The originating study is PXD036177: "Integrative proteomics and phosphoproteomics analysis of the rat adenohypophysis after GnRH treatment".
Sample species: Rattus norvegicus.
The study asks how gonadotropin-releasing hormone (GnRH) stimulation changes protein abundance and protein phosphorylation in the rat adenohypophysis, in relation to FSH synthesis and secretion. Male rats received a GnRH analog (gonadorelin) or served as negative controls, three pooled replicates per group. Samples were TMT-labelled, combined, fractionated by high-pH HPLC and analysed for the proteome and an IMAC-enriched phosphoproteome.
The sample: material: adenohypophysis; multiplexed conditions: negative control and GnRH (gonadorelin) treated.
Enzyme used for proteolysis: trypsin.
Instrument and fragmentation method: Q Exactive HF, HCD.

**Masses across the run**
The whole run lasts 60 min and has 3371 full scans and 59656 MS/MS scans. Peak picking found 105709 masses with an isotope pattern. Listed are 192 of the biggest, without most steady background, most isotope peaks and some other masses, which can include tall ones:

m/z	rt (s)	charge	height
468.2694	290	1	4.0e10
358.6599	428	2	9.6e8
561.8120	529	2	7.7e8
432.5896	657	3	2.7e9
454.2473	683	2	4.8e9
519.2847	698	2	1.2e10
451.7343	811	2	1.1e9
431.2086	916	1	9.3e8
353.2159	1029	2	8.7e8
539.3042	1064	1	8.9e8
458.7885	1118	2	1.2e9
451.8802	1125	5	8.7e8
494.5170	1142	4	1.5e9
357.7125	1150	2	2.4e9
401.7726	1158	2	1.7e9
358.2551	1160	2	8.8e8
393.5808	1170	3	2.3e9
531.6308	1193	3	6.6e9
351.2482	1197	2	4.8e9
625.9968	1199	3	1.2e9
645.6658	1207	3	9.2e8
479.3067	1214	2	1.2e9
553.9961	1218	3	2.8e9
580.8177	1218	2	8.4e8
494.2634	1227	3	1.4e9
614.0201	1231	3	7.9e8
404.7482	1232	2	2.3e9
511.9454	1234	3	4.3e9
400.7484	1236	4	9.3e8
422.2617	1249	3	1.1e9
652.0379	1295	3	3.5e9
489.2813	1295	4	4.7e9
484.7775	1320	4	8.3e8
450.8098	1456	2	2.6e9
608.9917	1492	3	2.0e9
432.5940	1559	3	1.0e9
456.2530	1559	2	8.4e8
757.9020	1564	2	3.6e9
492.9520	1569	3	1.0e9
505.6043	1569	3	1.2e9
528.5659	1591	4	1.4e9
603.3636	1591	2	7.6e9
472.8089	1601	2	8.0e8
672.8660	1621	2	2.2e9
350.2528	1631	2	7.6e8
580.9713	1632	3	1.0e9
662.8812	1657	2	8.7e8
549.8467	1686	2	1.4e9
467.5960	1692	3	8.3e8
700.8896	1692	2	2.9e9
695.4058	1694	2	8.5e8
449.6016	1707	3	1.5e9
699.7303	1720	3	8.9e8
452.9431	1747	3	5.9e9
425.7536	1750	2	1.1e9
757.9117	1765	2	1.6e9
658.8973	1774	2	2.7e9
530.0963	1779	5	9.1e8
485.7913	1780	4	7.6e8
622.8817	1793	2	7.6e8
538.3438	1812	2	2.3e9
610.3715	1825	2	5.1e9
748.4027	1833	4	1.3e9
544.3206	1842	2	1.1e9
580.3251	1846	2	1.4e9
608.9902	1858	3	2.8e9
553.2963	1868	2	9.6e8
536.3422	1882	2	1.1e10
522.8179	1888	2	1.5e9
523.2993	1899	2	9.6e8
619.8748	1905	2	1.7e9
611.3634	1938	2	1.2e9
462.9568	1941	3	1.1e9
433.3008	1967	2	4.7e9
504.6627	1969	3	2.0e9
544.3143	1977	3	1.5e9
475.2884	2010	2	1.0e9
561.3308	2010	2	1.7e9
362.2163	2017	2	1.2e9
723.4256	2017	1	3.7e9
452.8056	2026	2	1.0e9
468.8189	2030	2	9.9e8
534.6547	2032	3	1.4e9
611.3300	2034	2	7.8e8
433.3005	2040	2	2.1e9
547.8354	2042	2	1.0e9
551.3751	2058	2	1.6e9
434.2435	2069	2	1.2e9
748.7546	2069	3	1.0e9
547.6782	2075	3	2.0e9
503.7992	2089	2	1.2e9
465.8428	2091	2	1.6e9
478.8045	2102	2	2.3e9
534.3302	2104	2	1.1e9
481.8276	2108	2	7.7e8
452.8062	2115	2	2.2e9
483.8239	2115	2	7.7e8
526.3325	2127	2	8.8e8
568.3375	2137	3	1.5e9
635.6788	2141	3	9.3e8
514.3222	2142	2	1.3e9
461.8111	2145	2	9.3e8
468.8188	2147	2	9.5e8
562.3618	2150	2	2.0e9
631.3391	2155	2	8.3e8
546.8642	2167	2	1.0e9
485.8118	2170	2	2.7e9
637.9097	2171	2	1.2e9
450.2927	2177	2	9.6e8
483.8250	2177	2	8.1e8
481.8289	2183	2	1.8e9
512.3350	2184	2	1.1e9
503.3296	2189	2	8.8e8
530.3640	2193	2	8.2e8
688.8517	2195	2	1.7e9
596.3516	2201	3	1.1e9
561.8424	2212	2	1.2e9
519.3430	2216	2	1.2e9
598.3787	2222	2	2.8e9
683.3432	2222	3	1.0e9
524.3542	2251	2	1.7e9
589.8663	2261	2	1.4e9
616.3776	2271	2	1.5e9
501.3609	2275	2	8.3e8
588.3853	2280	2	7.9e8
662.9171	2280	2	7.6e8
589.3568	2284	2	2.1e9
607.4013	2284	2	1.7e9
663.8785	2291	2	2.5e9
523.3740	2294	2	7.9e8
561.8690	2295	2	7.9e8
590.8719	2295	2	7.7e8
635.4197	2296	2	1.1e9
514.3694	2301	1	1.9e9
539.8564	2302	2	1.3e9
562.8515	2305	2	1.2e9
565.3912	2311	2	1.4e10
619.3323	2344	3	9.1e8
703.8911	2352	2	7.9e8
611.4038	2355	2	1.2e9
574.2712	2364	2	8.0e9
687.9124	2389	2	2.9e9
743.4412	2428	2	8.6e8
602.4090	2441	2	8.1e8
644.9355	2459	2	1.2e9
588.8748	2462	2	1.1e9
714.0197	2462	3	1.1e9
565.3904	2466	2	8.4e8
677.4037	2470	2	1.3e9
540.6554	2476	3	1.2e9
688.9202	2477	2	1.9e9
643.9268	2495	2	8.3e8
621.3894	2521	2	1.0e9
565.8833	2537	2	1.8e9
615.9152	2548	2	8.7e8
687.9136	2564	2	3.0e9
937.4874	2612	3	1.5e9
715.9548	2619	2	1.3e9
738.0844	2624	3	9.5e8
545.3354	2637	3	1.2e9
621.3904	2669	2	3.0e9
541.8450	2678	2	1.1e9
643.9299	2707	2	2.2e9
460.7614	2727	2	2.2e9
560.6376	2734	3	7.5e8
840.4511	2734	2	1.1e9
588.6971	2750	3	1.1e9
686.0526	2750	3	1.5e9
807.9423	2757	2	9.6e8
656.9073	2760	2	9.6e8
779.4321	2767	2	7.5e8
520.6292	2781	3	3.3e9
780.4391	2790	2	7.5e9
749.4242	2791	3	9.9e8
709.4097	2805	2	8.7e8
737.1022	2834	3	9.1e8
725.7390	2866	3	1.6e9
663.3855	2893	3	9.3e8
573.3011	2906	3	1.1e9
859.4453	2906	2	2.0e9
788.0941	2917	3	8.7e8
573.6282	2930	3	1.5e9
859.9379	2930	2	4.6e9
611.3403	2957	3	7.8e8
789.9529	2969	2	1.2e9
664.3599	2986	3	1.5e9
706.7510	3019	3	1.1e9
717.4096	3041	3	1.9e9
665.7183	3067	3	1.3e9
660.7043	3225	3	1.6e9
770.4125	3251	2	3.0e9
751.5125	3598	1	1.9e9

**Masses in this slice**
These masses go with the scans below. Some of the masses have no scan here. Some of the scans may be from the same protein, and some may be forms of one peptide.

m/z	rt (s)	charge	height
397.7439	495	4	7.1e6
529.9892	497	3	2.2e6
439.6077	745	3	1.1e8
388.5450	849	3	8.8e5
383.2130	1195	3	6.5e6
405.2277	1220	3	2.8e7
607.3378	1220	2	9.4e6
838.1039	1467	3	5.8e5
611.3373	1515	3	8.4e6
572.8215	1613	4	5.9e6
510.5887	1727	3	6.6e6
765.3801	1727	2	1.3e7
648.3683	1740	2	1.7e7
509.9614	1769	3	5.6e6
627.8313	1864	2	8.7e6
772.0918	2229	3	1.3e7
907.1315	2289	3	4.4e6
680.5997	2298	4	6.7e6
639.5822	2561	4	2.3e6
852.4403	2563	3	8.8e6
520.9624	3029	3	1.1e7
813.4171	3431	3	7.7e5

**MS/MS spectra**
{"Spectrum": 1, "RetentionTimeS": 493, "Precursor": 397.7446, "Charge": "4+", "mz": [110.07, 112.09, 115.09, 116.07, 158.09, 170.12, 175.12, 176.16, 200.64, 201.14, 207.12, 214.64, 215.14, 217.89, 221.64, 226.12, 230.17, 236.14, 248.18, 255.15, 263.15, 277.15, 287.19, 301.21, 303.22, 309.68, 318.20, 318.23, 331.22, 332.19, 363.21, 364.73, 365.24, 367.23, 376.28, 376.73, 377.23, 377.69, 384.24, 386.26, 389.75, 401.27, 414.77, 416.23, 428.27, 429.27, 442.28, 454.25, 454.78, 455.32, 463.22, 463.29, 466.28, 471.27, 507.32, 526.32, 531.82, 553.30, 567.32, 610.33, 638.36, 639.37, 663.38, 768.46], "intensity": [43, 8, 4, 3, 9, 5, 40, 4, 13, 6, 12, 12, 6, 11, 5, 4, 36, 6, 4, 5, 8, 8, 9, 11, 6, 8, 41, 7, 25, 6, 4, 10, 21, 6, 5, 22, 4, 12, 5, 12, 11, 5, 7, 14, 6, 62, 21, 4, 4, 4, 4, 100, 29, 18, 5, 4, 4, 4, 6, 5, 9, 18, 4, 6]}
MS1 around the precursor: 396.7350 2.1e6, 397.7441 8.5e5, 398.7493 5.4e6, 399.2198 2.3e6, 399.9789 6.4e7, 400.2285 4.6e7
Matched peaks: 175.12 [y1 +R]; 471.27 [y4 +PQA]; 236.14 [y4++]; 414.77 [y5++ +K[+229.1629]]; 463.29 [y6++ +P]; 531.82 [y7++ +H]; 301.21 [b1 +[+229.1629]-A]; 429.27 [b2 +Q]; 526.32 [b3 +P]; 663.38 [b4 +H]; 332.19 [b4++]; 158.09 [y1-NH3]; 454.25 [y4-NH3]; 454.78 [y6-NH3++]; 401.27 [a2]; 110.07 [Imm-H]; 112.09 [Imm-R-NH3]; 230.17 [tag ion]
Candidates, best first:
1) [+229.1629]-AQPHPK[+229.1629]PQAR (near certain, 99%)
Source protein: Zinc finger protein 512 (Zfp512, A0A8I6A0X6)

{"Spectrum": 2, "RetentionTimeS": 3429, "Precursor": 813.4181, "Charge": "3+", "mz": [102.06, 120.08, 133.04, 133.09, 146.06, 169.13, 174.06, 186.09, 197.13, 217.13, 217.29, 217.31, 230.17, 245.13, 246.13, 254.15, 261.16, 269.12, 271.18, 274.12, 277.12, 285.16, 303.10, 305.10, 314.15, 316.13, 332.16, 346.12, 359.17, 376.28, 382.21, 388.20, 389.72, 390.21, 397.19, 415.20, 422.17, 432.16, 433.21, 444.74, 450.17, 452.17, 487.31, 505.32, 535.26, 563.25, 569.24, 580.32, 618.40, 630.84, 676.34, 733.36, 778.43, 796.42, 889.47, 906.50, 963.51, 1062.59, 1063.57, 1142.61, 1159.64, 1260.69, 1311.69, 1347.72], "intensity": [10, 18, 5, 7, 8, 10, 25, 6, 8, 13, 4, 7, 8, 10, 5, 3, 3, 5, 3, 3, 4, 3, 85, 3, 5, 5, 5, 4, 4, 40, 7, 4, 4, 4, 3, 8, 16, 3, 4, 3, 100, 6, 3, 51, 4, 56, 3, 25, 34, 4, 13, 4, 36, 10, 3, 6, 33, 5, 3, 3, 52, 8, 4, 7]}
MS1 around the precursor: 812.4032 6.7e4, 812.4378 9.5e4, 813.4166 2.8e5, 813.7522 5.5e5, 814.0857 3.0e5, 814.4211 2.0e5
Matched peaks: 376.28 [y1 +K[+229.1629]]; 505.32 [y2 +E]; 618.40 [y3 +L]; 778.43 [y4 +C[+57.0215]]; 389.72 [y4++]; 906.50 [y5 +Q]; 963.51 [y6 +G]; 1062.59 [y7 +V]; 1159.64 [y8 +P]; 580.32 [y8++]; 1260.69 [y9 +T]; 630.84 [y9++]; 1347.72 [y10 +S]; 796.42 [y12++ +PF]; 174.06 [b1 +[+42.0106]-M]; 303.10 [b2 +E]; 450.17 [b3 +F]; 563.25 [b4 +L]; 676.34 [b5 +L]; 733.36 [b6 +G]; 487.31 [y2-H2O]; 889.47 [y5-NH3]; 444.74 [y5-H2O++]; 1142.61 [y8-NH3]; 432.16 [b3-H2O]; 146.06 [a1]; 422.17 [a3]; 535.26 [a4]; 169.13 [internal PV-CO]; 186.09 [internal GQ]; 197.13 [internal PV]; 217.13 [internal PF-CO]; 245.13 [internal PF]; 246.13 [internal C[+57.0215]L-CO]; 254.15 [internal PVG]; 261.16 [internal FL]; 269.12 [internal GNP]; 274.12 [internal C[+57.0215]L]; 277.12 [internal EF]; 285.16 [internal LGN]; 314.15 [internal PFS-H2O]; 332.16 [internal PFS]; 346.12 [internal GQC[+57.0215]]; 359.17 [internal NPF]; 382.21 [internal LGNP]; 433.21 [internal PFST]; 102.06 [Imm-E]; 120.08 [Imm-F]; 133.04 [Imm-C(cam)]; 230.17 [tag ion]
Candidates, best first:
1) [+42.0106]-MEFLLGNPFSTPVGQC[+57.0215]LEK[+229.1629] (near certain, 99%)
Source protein: Target of myb1 like 2 membrane trafficking protein (Tom1l2, A0A8I5ZP70)

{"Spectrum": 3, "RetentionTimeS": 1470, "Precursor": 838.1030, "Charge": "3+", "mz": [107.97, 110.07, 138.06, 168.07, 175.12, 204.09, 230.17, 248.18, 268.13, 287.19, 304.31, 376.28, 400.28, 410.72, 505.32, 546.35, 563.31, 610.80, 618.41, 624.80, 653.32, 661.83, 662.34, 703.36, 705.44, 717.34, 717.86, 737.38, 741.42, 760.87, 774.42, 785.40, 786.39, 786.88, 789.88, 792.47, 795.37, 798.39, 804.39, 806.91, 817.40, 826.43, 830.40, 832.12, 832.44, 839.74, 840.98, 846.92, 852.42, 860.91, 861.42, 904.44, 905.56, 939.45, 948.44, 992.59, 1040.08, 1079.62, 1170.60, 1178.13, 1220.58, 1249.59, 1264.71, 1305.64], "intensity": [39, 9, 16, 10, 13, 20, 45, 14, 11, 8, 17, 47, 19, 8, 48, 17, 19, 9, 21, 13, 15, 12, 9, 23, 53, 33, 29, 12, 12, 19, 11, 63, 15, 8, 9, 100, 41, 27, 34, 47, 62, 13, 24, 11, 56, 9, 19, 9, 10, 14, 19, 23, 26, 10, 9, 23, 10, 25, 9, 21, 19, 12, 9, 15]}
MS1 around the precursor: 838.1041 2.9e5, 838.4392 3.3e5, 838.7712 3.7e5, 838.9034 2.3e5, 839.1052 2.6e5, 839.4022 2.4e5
Matched peaks: 376.28 [y1 +K[+229.1629]]; 505.32 [y2 +E]; 618.41 [y3 +L]; 705.44 [y4 +S]; 792.47 [y5 +S]; 905.56 [y6 +L]; 992.59 [y7 +S]; 1079.62 [y8 +S]; 1264.71 [y10 +GQ]; 624.80 [b10++]; 1305.64 [b11 +G]; 653.32 [b11++]; 717.34 [b12++ +Q]; 760.87 [b13++ +S]; 804.39 [b14++ +S]; 860.91 [b15++ +L]; 904.44 [b16++ +S]; 795.37 [b14-H2O++]; 852.42 [b15-NH3++]; 939.45 [b17-NH3++]; 832.44 [parent-NH3+++]; 230.17 [tag ion]; 861.42 [b15++ isotope]
Candidates, best first:
1) [+229.1629]-RANSEASSSEGQSSLSSLEK[+229.1629] (near certain, 99%)
Source protein: AT hook, DNA binding motif, containing 1 (Ahdc1, D4A5R3)

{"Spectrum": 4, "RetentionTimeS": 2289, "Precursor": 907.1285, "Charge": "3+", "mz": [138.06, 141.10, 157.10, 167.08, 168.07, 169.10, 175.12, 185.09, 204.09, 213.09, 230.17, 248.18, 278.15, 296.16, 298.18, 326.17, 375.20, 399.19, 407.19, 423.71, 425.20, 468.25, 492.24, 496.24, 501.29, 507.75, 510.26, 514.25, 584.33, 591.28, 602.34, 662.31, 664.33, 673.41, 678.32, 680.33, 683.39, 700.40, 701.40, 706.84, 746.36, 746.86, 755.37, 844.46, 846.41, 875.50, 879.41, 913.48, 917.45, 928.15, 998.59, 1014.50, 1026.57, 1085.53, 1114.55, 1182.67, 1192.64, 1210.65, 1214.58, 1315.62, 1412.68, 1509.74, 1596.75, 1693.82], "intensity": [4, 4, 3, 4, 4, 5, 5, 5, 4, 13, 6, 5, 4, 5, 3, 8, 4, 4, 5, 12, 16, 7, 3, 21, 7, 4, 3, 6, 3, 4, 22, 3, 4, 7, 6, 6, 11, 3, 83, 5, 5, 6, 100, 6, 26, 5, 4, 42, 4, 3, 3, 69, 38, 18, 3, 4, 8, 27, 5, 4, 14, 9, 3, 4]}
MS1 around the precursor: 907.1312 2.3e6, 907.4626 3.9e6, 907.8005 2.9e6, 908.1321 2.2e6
Matched peaks: 175.12 [y1 +R]; 678.32 [y6]; 846.41 [y8 +PA]; 423.71 [y8++]; 917.45 [y9 +A]; 1014.50 [y10 +P]; 507.75 [y10++]; 1085.53 [y11 +A]; 1214.58 [y12 +E]; 1315.62 [y13 +T]; 1412.68 [y14 +P]; 706.84 [y14++]; 1509.74 [y15 +P]; 755.37 [y15++]; 1596.75 [y16 +S]; 1693.82 [y17 +P]; 501.29 [b3 +[+229.1629]-AAE]; 602.34 [b4 +T]; 701.40 [b5 +V]; 913.48 [b7 +PD]; 1026.57 [b8 +L]; 1210.65 [b10 +PS]; 746.36 [y15-H2O++]; 746.86 [y15-NH3++]; 584.33 [b4-H2O]; 683.39 [b5-H2O]; 1192.64 [b10-H2O]; 673.41 [a5]; 1182.67 [a10]; 141.10 [internal AP-CO]; 157.10 [internal PS-CO]; 167.08 [internal PS-H2O]; 169.10 [internal AP]; 185.09 [internal PS]; 213.09 [internal PD]; 278.15 [internal PPT-H2O]; 296.16 [internal PPT]; 298.18 [internal TVP]; 326.17 [internal PDL]; 399.19 [internal PTEA]; 425.20 [internal PPTE]; 496.24 [internal PPTEA]; 510.26 [internal PDLPS]; 230.17 [tag ion]
Candidates, best first:
1) [+229.1629]-AAETVPDLPSPPTEAPAPASNTSNR (near certain, 99%)
Source protein: Target of myb1 like 2 membrane trafficking protein (Tom1l2, A0A8I5ZP70)

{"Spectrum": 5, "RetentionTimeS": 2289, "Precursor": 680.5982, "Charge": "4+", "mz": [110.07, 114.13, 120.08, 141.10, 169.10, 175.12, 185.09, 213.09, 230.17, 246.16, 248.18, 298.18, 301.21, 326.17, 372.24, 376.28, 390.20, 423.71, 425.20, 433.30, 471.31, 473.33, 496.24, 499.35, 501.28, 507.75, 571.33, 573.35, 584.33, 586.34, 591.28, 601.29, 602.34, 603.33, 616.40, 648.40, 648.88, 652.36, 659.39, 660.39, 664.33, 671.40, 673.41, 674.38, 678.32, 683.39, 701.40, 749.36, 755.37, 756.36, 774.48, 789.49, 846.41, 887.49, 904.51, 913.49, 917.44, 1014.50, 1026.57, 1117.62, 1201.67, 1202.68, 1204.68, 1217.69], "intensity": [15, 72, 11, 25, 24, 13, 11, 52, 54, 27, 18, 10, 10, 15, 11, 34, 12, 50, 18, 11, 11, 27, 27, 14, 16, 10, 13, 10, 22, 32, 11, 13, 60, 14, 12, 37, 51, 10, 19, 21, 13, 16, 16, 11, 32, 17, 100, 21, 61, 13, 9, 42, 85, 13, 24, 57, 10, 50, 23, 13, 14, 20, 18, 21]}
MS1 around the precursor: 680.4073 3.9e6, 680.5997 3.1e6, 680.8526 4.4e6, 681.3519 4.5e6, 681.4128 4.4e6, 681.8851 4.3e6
The same neutral mass as scan 4, at another charge and at about the same time. Shared peaks include scan 4's y1, y6, y8, y8++, y9, y10, y10++ and y15++.
Matched peaks: 175.12 [y1 +R]; 678.32 [y6]; 749.36 [y7 +A]; 846.41 [y8 +P]; 423.71 [y8++]; 917.44 [y9 +A]; 1014.50 [y10 +P]; 507.75 [y10++]; 755.37 [y15++]; 301.21 [b1 +[+229.1629]-A]; 372.24 [b2 +A]; 501.28 [b3 +E]; 602.34 [b4 +T]; 701.40 [b5 +V]; 913.49 [b7 +PD]; 1026.57 [b8 +L]; 584.33 [b4-H2O]; 683.39 [b5-H2O]; 673.41 [a5]; 141.10 [internal AP-CO]; 169.10 [internal AP]; 185.09 [internal PS]; 213.09 [internal PD]; 298.18 [internal TVP]; 326.17 [internal PDL]; 425.20 [internal PPTE]; 496.24 [internal PPTEA]; 230.17 [tag ion]
Candidates, best first:
1) [+229.1629]-AAETVPDLPSPPTEAPAPASNTSNR (near certain, 99%)
Source protein: Target of myb1 like 2 membrane trafficking protein (Tom1l2, A0A8I5ZP70)

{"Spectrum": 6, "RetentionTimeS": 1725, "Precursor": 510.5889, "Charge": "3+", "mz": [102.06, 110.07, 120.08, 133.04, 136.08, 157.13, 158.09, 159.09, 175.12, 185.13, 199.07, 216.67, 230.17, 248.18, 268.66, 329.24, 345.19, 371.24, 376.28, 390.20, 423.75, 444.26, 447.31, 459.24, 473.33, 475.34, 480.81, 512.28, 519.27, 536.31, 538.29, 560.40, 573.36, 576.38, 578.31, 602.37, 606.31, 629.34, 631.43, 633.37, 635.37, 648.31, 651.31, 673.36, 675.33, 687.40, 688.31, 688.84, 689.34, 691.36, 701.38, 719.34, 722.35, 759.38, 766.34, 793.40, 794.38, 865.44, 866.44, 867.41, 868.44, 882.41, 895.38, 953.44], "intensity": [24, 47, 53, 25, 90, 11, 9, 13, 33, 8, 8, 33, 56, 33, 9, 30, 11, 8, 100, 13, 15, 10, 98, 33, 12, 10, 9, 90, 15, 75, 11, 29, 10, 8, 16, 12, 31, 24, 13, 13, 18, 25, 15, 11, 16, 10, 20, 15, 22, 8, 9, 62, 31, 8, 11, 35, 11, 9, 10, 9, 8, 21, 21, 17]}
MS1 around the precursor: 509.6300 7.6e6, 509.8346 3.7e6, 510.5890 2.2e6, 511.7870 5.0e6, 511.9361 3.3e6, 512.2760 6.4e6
Matched peaks: 376.28 [y1 +K[+229.1629]]; 536.31 [y2 +C[+57.0215]]; 268.66 [y2++]; 635.37 [y3 +V]; 345.19 [b1 +[+229.1629]-N[+0.9840]]; 459.24 [b3 +GG]; 606.31 [b4 +F]; 766.34 [b5 +C[+57.0215]]; 895.38 [b6 +E]; 578.31 [a4]; 102.06 [Imm-E]; 120.08 [Imm-F]; 133.04 [Imm-C(cam)]; 230.17 [tag ion]
Candidates, best first:
1) [+229.1629]-N[+0.9840]GGFC[+57.0215]EVC[+57.0215]K[+229.1629] (near certain, 99%)
Source protein: Prosaposin (Psap, P10960)

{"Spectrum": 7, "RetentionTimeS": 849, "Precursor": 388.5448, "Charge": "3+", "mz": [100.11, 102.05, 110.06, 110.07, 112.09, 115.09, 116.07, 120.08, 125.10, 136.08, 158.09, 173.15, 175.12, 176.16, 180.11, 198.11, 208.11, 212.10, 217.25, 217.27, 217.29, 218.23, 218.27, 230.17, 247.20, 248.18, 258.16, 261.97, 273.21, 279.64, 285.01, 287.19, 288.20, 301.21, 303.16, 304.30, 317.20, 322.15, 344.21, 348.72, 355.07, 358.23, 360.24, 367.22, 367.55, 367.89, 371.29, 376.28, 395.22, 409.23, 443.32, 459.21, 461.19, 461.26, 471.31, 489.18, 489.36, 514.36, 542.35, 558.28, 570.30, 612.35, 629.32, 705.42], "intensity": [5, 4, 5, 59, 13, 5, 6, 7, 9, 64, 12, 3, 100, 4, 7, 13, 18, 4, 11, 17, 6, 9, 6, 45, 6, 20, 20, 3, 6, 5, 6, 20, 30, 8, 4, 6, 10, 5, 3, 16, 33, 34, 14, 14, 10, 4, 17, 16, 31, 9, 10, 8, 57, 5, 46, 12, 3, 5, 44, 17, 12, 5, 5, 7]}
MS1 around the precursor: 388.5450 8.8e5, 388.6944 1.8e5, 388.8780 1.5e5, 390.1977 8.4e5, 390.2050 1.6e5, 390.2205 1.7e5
Matched peaks: 175.12 [y1 +R]; 322.15 [y2 +M[+15.9949]]; 459.21 [y3 +H]; 301.21 [b1 +[+229.1629]-A]; 358.23 [b2 +G]; 471.31 [b3 +L]; 542.35 [b4 +A]; 705.42 [b5 +Y]; 158.09 [y1-NH3]; 258.16 [y2-CH4SO]; 395.22 [y3-CH4SO]; 558.28 [y4-CH4SO]; 629.32 [y5-CH4SO]; 273.21 [a1]; 443.32 [a3]; 514.36 [a4]; 110.07 [Imm-H]; 112.09 [Imm-R-NH3]; 136.08 [Imm-Y]; 230.17 [tag ion]
Candidates, best first:
1) [+229.1629]-AGLAYHM[+15.9949]R (near certain, 99%)
Source protein: Zinc finger protein 512 (Zfp512, A0A8I6A0X6)

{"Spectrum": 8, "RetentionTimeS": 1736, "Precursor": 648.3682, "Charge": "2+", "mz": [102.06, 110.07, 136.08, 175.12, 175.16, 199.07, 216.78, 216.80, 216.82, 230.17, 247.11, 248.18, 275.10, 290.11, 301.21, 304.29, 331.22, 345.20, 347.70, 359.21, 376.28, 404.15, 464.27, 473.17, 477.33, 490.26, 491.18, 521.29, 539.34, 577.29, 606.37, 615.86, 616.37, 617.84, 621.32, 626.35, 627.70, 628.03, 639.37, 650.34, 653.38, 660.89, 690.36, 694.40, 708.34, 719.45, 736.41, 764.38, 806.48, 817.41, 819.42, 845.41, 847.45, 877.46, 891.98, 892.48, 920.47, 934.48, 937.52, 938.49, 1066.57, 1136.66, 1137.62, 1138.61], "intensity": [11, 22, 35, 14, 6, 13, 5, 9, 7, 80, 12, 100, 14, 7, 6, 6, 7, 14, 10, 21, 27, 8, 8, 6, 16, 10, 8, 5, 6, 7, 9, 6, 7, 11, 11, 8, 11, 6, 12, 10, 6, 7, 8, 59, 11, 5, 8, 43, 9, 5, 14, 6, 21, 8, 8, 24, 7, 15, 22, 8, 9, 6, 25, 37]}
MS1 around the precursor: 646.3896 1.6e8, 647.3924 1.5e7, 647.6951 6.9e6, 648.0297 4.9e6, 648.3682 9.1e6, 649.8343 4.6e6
Matched peaks: 376.28 [y1 +K[+229.1629]]; 477.33 [y2 +T]; 606.37 [y3 +E]; 719.45 [y4 +L]; 806.48 [y5 +S]; 937.52 [y6 +M]; 359.21 [b1 +[+229.1629]-E]; 490.26 [b2 +M]; 577.29 [b3 +S]; 690.36 [b4 +L]; 819.42 [b5 +E]; 920.47 [b6 +T]; 331.22 [a1]; 639.37 [parent-H2O++]; 102.06 [Imm-E]; 230.17 [tag ion]
Candidates, best first:
1) [+229.1629]-EMSLETK[+229.1629] (near certain, 99%)
Source protein: Zinc finger protein 512 (Zfp512, A0A8I6A0X6)

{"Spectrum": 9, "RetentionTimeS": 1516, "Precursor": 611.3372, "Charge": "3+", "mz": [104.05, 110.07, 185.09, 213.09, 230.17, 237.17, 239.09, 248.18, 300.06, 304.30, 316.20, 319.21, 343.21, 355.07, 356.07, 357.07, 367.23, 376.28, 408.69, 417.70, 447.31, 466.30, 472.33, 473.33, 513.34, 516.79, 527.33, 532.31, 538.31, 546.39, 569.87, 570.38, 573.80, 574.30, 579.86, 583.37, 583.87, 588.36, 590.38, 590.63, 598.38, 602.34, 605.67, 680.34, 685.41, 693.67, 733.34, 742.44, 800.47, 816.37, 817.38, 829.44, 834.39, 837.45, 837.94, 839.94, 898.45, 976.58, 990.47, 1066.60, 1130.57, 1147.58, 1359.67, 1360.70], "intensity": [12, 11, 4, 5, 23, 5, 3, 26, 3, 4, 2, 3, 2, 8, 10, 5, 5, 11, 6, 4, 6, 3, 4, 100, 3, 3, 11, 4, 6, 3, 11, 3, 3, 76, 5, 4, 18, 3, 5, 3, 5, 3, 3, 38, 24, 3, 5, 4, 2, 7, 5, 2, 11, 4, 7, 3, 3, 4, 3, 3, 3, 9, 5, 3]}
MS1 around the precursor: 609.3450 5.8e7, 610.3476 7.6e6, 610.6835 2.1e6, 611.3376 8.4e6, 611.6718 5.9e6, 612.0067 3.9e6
Matched peaks: 376.28 [y1 +K[+229.1629]]; 473.33 [y2 +P]; 237.17 [y2++]; 588.36 [y3 +D]; 685.41 [y4 +P]; 343.21 [y4++]; 516.79 [b7++]; 574.30 [b8++ +D]; 1359.67 [b10 +PD]; 680.34 [b10++]; 532.31 [b2-NH3]; 742.44 [b4-NH3]; 1130.57 [b8-NH3]; 605.67 [parent-NH3+++]; 185.09 [internal DP-CO]; 213.09 [internal DP]; 230.17 [tag ion]
Candidates, best first:
1) [+229.1629]-YRPLGSEDPDPK[+229.1629] (very likely, 90%)
Source protein: Receptor-type tyrosine-protein phosphatase S (Ptprs, Q64605)

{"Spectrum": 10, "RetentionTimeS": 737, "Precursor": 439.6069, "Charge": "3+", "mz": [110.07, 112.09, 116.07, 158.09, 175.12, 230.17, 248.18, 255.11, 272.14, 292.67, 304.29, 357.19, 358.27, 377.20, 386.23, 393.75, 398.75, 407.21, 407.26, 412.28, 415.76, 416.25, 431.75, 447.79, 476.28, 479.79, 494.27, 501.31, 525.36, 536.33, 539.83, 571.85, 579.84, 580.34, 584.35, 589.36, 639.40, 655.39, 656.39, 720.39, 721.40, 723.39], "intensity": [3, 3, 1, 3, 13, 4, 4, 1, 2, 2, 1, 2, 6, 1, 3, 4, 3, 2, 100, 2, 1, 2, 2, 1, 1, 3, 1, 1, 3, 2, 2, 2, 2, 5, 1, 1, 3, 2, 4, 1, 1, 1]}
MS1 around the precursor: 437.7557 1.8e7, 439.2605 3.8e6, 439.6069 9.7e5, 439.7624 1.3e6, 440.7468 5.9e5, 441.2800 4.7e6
Matched peaks: none
Candidates, best first: no peptide assigned

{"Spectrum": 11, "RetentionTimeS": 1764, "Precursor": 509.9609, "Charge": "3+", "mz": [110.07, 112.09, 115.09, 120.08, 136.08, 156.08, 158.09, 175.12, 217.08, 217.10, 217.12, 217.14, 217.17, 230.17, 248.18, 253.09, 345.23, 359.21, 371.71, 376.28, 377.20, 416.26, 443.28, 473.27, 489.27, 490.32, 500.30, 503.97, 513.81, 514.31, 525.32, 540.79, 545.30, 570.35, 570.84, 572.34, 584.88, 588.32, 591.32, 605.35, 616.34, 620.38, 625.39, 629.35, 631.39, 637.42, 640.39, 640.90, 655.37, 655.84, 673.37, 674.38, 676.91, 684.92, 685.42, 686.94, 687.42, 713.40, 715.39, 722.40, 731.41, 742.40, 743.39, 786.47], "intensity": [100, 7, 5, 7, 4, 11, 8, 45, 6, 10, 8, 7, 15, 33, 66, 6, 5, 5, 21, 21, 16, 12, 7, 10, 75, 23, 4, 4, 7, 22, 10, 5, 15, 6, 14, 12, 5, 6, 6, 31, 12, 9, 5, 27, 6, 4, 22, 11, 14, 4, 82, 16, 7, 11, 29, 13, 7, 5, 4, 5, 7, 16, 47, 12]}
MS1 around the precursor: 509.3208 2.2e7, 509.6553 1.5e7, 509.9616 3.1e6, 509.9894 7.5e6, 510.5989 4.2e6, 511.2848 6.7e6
Matched peaks: 376.28 [y1 +K[+229.1629]]; 490.32 [y2 +N]; 605.35 [y3 +D]; 742.40 [y4 +H]; 371.71 [y4++]; 473.27 [b2 +[+229.1629]-GW]; 572.34 [b3 +V]; 786.47 [b5 +TI]; 588.32 [y3-NH3]; 655.37 [b4-H2O]; 110.07 [Imm-H]; 230.17 [tag ion]
Candidates, best first:
1) [+229.1629]-GWVTIHDNK[+229.1629] (near certain, 99%)
Source protein: ATP-binding cassette, subfamily A (ABC1), member 8a (Abca8a, D3ZCF8)

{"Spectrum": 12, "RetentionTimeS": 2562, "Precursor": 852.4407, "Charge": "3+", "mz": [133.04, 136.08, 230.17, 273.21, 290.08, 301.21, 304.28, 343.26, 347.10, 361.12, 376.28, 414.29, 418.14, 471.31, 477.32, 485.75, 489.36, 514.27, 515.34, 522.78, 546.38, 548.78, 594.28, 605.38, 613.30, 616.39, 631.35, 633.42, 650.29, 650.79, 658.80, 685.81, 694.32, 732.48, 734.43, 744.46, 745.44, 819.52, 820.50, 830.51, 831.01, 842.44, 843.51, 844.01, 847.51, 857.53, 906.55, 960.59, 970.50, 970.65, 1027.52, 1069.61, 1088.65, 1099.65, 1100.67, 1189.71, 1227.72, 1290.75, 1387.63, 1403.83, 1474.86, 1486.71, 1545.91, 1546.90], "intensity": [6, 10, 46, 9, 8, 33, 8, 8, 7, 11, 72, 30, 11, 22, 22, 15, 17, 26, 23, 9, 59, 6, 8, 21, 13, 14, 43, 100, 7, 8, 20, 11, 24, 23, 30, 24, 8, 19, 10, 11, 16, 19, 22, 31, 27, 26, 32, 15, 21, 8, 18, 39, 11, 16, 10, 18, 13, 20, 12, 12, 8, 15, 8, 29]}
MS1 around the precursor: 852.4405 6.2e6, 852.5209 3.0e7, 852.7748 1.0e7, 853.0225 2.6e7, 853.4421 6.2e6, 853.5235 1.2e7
Matched peaks: 376.28 [y1 +K[+229.1629]]; 489.36 [y2 +L]; 546.38 [y3 +G]; 633.42 [y4 +S]; 732.48 [y5 +V]; 819.52 [y6 +S]; 906.55 [y7 +S]; 1069.61 [y8 +Y]; 343.26 [b1 +[+229.1629]-I]; 471.31 [b2 +Q]; 631.35 [b3 +C[+57.0215]]; 842.44 [b5 +PN]; 970.50 [b6 +Q]; 1027.52 [b7 +G]; 1387.63 [b10 +C[+57.0215]EA]; 1486.71 [b11 +V]; 616.39 [y4-NH3]; 290.08 [internal C[+57.0215]E]; 347.10 [internal GC[+57.0215]E]; 361.12 [internal C[+57.0215]EA]; 418.14 [internal GC[+57.0215]EA]; 133.04 [Imm-C(cam)]; 136.08 [Imm-Y]; 230.17 [tag ion]
Candidates, best first:
1) [+229.1629]-IQC[+57.0215]PNQGC[+57.0215]EAVYSSVSGLK[+229.1629] (near certain, 99%)
Source protein: Zinc finger protein 512 (Zfp512, A0A8I6A0X6)
Further peaks fit a co-eluting peptide: [+229.1629]-ALTTQLIEQTK[+229.1629] (2+, m/z 852.52): 414.29 [b2]; 477.32 [y2]; 515.34 [b3]; 605.38 [y3]; 734.43 [y4]; 847.51 [y5]; 857.53 [b6]; 960.59 [y6]; 1088.65 [y7]; 1189.71 [y8]; 1227.72 [b9]; 1290.75 [y9]; 1403.83 [y10]

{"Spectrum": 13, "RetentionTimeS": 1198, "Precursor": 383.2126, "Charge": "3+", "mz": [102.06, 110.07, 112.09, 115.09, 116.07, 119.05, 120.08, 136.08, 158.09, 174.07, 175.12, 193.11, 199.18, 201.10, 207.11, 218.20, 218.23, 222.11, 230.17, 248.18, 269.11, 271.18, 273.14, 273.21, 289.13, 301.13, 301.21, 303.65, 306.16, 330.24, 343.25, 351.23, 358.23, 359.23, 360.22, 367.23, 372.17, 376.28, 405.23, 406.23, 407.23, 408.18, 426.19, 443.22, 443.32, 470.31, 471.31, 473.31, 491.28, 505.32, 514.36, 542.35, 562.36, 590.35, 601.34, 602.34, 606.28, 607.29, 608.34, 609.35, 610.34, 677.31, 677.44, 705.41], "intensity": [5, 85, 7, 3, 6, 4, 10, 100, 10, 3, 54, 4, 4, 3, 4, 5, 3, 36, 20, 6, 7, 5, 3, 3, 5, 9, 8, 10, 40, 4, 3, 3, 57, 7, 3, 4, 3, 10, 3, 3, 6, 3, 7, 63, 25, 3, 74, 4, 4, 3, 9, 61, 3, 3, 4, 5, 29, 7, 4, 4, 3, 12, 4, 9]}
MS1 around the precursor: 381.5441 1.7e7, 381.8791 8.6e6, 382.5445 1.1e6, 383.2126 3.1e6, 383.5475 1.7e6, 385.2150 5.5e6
Relative to scan 7, this peptide measures about 16.00 Da lighter. Shared peaks include that scan's b1, b2, b3, b4, b5 and y1. Moved by the same mass: that scan's y2 to 306.16, y3 to 443.22.
Matched peaks: 175.12 [y1 +R]; 306.16 [y2 +M]; 443.22 [y3 +H]; 222.11 [y3++]; 606.28 [y4 +Y]; 303.65 [y4++]; 301.21 [b1 +[+229.1629]-A]; 358.23 [b2 +G]; 471.31 [b3 +L]; 542.35 [b4 +A]; 705.41 [b5 +Y]; 158.09 [y1-NH3]; 289.13 [y2-NH3]; 426.19 [y3-NH3]; 273.21 [a1]; 330.24 [a2]; 443.32 [a3]; 514.36 [a4]; 269.11 [internal HM]; 301.13 [internal YH]; 372.17 [internal AYH]; 110.07 [Imm-H]; 112.09 [Imm-R-NH3]; 136.08 [Imm-Y]; 230.17 [tag ion]
Candidates, best first:
1) [+229.1629]-AGLAYHMR (near certain, 99%)
Source protein: Zinc finger protein 512 (Zfp512, A0A8I6A0X6)

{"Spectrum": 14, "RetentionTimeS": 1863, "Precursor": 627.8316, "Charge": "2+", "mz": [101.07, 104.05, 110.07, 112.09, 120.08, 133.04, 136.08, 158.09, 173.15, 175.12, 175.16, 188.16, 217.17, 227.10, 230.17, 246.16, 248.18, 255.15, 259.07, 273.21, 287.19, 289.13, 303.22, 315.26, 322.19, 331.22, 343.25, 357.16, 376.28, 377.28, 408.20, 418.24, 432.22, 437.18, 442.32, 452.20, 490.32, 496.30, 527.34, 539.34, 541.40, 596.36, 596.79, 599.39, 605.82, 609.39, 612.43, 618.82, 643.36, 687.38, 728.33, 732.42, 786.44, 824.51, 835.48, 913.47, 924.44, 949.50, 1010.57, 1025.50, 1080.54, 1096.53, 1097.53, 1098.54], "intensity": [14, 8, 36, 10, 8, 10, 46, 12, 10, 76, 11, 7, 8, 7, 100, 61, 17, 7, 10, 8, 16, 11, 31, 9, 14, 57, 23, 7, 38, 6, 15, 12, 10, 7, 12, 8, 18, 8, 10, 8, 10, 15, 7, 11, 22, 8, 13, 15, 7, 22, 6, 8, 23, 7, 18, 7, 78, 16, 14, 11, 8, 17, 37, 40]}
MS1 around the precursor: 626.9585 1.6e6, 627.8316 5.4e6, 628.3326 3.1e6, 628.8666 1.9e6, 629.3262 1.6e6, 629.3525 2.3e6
Matched peaks: 175.12 [y1 +R]; 728.33 [y5]; 924.44 [y7 +PV]; 331.22 [b1 +[+229.1629]-T]; 527.34 [b3 +PV]; 687.38 [b4 +C[+57.0215]]; 786.44 [b5 +V]; 949.50 [b6 +Y]; 1080.54 [b7 +M]; 158.09 [y1-NH3]; 289.13 [y2-NH3]; 452.20 [y3-NH3]; 303.22 [a1]; 618.82 [parent-H2O++]; 357.16 [internal PVC[+57.0215]]; 104.05 [Imm-M]; 112.09 [Imm-R-NH3]; 133.04 [Imm-C(cam)]; 136.08 [Imm-Y]; 230.17 [tag ion]
Candidates, best first:
1) [+229.1629]-TPVC[+57.0215]VYMR (near certain, 99%)
Source protein: Tether containing UBX domain for GLUT4 (Aspscr1, A6HLH6)

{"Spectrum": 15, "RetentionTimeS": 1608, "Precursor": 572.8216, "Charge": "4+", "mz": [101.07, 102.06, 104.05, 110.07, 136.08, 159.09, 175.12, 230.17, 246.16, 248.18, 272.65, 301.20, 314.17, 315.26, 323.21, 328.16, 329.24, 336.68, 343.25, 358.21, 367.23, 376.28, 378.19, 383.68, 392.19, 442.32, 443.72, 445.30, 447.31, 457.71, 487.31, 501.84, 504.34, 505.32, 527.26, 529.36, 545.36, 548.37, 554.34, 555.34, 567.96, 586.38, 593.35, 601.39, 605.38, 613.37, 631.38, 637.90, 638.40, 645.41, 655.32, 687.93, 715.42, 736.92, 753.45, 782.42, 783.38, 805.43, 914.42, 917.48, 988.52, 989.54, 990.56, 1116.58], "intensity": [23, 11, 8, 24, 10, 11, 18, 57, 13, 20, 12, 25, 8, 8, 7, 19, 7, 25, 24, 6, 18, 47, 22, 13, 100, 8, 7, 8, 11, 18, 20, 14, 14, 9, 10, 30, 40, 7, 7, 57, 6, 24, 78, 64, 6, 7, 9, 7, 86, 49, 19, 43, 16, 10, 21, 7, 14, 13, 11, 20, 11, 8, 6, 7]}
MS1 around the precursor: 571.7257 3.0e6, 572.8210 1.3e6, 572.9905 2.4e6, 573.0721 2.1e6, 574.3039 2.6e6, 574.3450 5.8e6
Matched peaks: 376.28 [y1 +K[+229.1629]]; 447.31 [y2 +A]; 548.37 [y3 +T]; 645.41 [y4 +P]; 323.21 [y4++]; 501.84 [y5++ +K[+229.1629]]; 545.36 [y6++ +S]; 638.40 [y7++ +W]; 687.93 [y8++ +V]; 753.45 [y9++ +M]; 367.23 [b1 +[+229.1629]-H]; 527.26 [b2 +C[+57.0215]]; 655.32 [b3 +Q]; 328.16 [b3++]; 783.38 [b4 +Q]; 392.19 [b4++]; 914.42 [b5 +M]; 457.71 [b5++]; 383.68 [b4-NH3++]; 445.30 [internal SK[+229.1629]]; 613.37 [internal WSK[+229.1629]-H2O]; 631.38 [internal WSK[+229.1629]]; 101.07 [Imm-Q]; 104.05 [Imm-M]; 110.07 [Imm-H]; 159.09 [Imm-W]; 230.17 [tag ion]
Candidates, best first:
1) [+229.1629]-HC[+57.0215]QQMVWSK[+229.1629]PTAK[+229.1629] (near certain, 99%)
Source protein: Prosaposin (Psap, P10960)

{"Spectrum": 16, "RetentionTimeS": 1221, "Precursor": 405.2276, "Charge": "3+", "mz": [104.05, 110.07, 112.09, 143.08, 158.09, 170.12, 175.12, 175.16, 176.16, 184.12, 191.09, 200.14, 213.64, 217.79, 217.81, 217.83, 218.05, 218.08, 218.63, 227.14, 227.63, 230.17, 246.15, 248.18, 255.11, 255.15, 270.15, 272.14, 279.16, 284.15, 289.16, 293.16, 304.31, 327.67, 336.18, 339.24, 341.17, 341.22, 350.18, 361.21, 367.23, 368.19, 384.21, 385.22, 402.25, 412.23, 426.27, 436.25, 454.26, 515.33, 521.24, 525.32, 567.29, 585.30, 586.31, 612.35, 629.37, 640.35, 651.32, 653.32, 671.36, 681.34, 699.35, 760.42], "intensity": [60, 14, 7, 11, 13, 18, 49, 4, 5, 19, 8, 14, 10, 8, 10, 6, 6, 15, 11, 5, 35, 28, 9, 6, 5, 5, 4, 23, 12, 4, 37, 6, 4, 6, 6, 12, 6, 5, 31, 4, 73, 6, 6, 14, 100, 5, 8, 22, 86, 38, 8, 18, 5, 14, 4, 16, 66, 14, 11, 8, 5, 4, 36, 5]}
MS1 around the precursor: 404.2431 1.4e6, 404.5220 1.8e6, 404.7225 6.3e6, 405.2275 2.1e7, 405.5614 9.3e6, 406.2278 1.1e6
Matched peaks: 175.12 [y1 +R]; 289.16 [y2 +N]; 402.25 [y3 +L]; 515.33 [y4 +I]; 629.37 [y5 +N]; 760.42 [y6 +M]; 367.23 [b1 +[+229.1629]-H]; 184.12 [b1++]; 454.26 [b2 +S]; 227.63 [b2++]; 585.30 [b3 +M]; 293.16 [b3++]; 699.35 [b4 +N]; 350.18 [b4++]; 158.09 [y1-NH3]; 272.14 [y2-NH3]; 385.22 [y3-NH3]; 612.35 [y5-NH3]; 436.25 [b2-H2O]; 218.63 [b2-H2O++]; 567.29 [b3-H2O]; 284.15 [b3-H2O++]; 681.34 [b4-H2O]; 341.17 [b4-H2O++]; 339.24 [a1]; 426.27 [a2]; 341.22 [internal NIL]; 104.05 [Imm-M]; 110.07 [Imm-H]; 112.09 [Imm-R-NH3]; 230.17 [tag ion]
Candidates, best first:
1) [+229.1629]-HSMNILNR (near certain, 99%)
Source protein: RNA helicase (Ddx19b, A0A8I6GAE6)

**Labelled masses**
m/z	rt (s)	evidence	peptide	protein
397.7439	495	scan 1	[+229.1629]-AQPHPK[+229.1629]PQAR	Zfp512
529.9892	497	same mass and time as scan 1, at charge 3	[+229.1629]-AQPHPK[+229.1629]PQAR	Zfp512
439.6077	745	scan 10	unknown	-
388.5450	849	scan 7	[+229.1629]-AGLAYHM[+15.9949]R	Zfp512
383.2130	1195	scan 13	[+229.1629]-AGLAYHMR	Zfp512
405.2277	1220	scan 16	[+229.1629]-HSMNILNR	Ddx19b
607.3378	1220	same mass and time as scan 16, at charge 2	[+229.1629]-HSMNILNR	Ddx19b
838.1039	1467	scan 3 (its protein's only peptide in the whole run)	[+229.1629]-RANSEASSSEGQSSLSSLEK[+229.1629]	Ahdc1 (rests on one peptide)
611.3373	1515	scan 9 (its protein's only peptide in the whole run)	[+229.1629]-YRPLGSEDPDPK[+229.1629]	Ptprs (rests on one peptide)
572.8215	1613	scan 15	[+229.1629]-HC[+57.0215]QQMVWSK[+229.1629]PTAK[+229.1629]	Psap
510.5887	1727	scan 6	[+229.1629]-N[+0.9840]GGFC[+57.0215]EVC[+57.0215]K[+229.1629]	Psap
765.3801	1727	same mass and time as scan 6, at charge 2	[+229.1629]-N[+0.9840]GGFC[+57.0215]EVC[+57.0215]K[+229.1629]	Psap
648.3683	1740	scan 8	[+229.1629]-EMSLETK[+229.1629]	Zfp512
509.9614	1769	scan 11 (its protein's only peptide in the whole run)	[+229.1629]-GWVTIHDNK[+229.1629]	Abca8a (rests on one peptide)
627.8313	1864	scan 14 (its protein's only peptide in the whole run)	[+229.1629]-TPVC[+57.0215]VYMR	Aspscr1 (rests on one peptide)
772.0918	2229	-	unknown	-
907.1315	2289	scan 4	[+229.1629]-AAETVPDLPSPPTEAPAPASNTSNR	Tom1l2
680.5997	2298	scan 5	[+229.1629]-AAETVPDLPSPPTEAPAPASNTSNR	Tom1l2
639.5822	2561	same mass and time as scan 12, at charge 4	[+229.1629]-IQC[+57.0215]PNQGC[+57.0215]EAVYSSVSGLK[+229.1629]	Zfp512
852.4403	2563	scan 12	[+229.1629]-IQC[+57.0215]PNQGC[+57.0215]EAVYSSVSGLK[+229.1629]	Zfp512
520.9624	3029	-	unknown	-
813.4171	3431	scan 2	[+42.0106]-MEFLLGNPFSTPVGQC[+57.0215]LEK[+229.1629]	Tom1l2

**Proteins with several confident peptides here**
- Scans 1, 7, 8, 12 and 13: 4 peptides of Zinc finger protein 512 (Zfp512, A0A8I6A0X6). These scans cover residues 135-144, 303-310, 329-335 and 408-426 of its 562 residues.
- Scans 2, 4 and 5: 2 peptides of Target of myb1 like 2 membrane trafficking protein (Tom1l2, A0A8I5ZP70). These scans cover residues 1-19 and 491-515 of its 528 residues.
- Scans 6 and 15: 2 peptides of Prosaposin (Psap, P10960). These scans cover residues 47-59 and 435-443 of its 554 residues.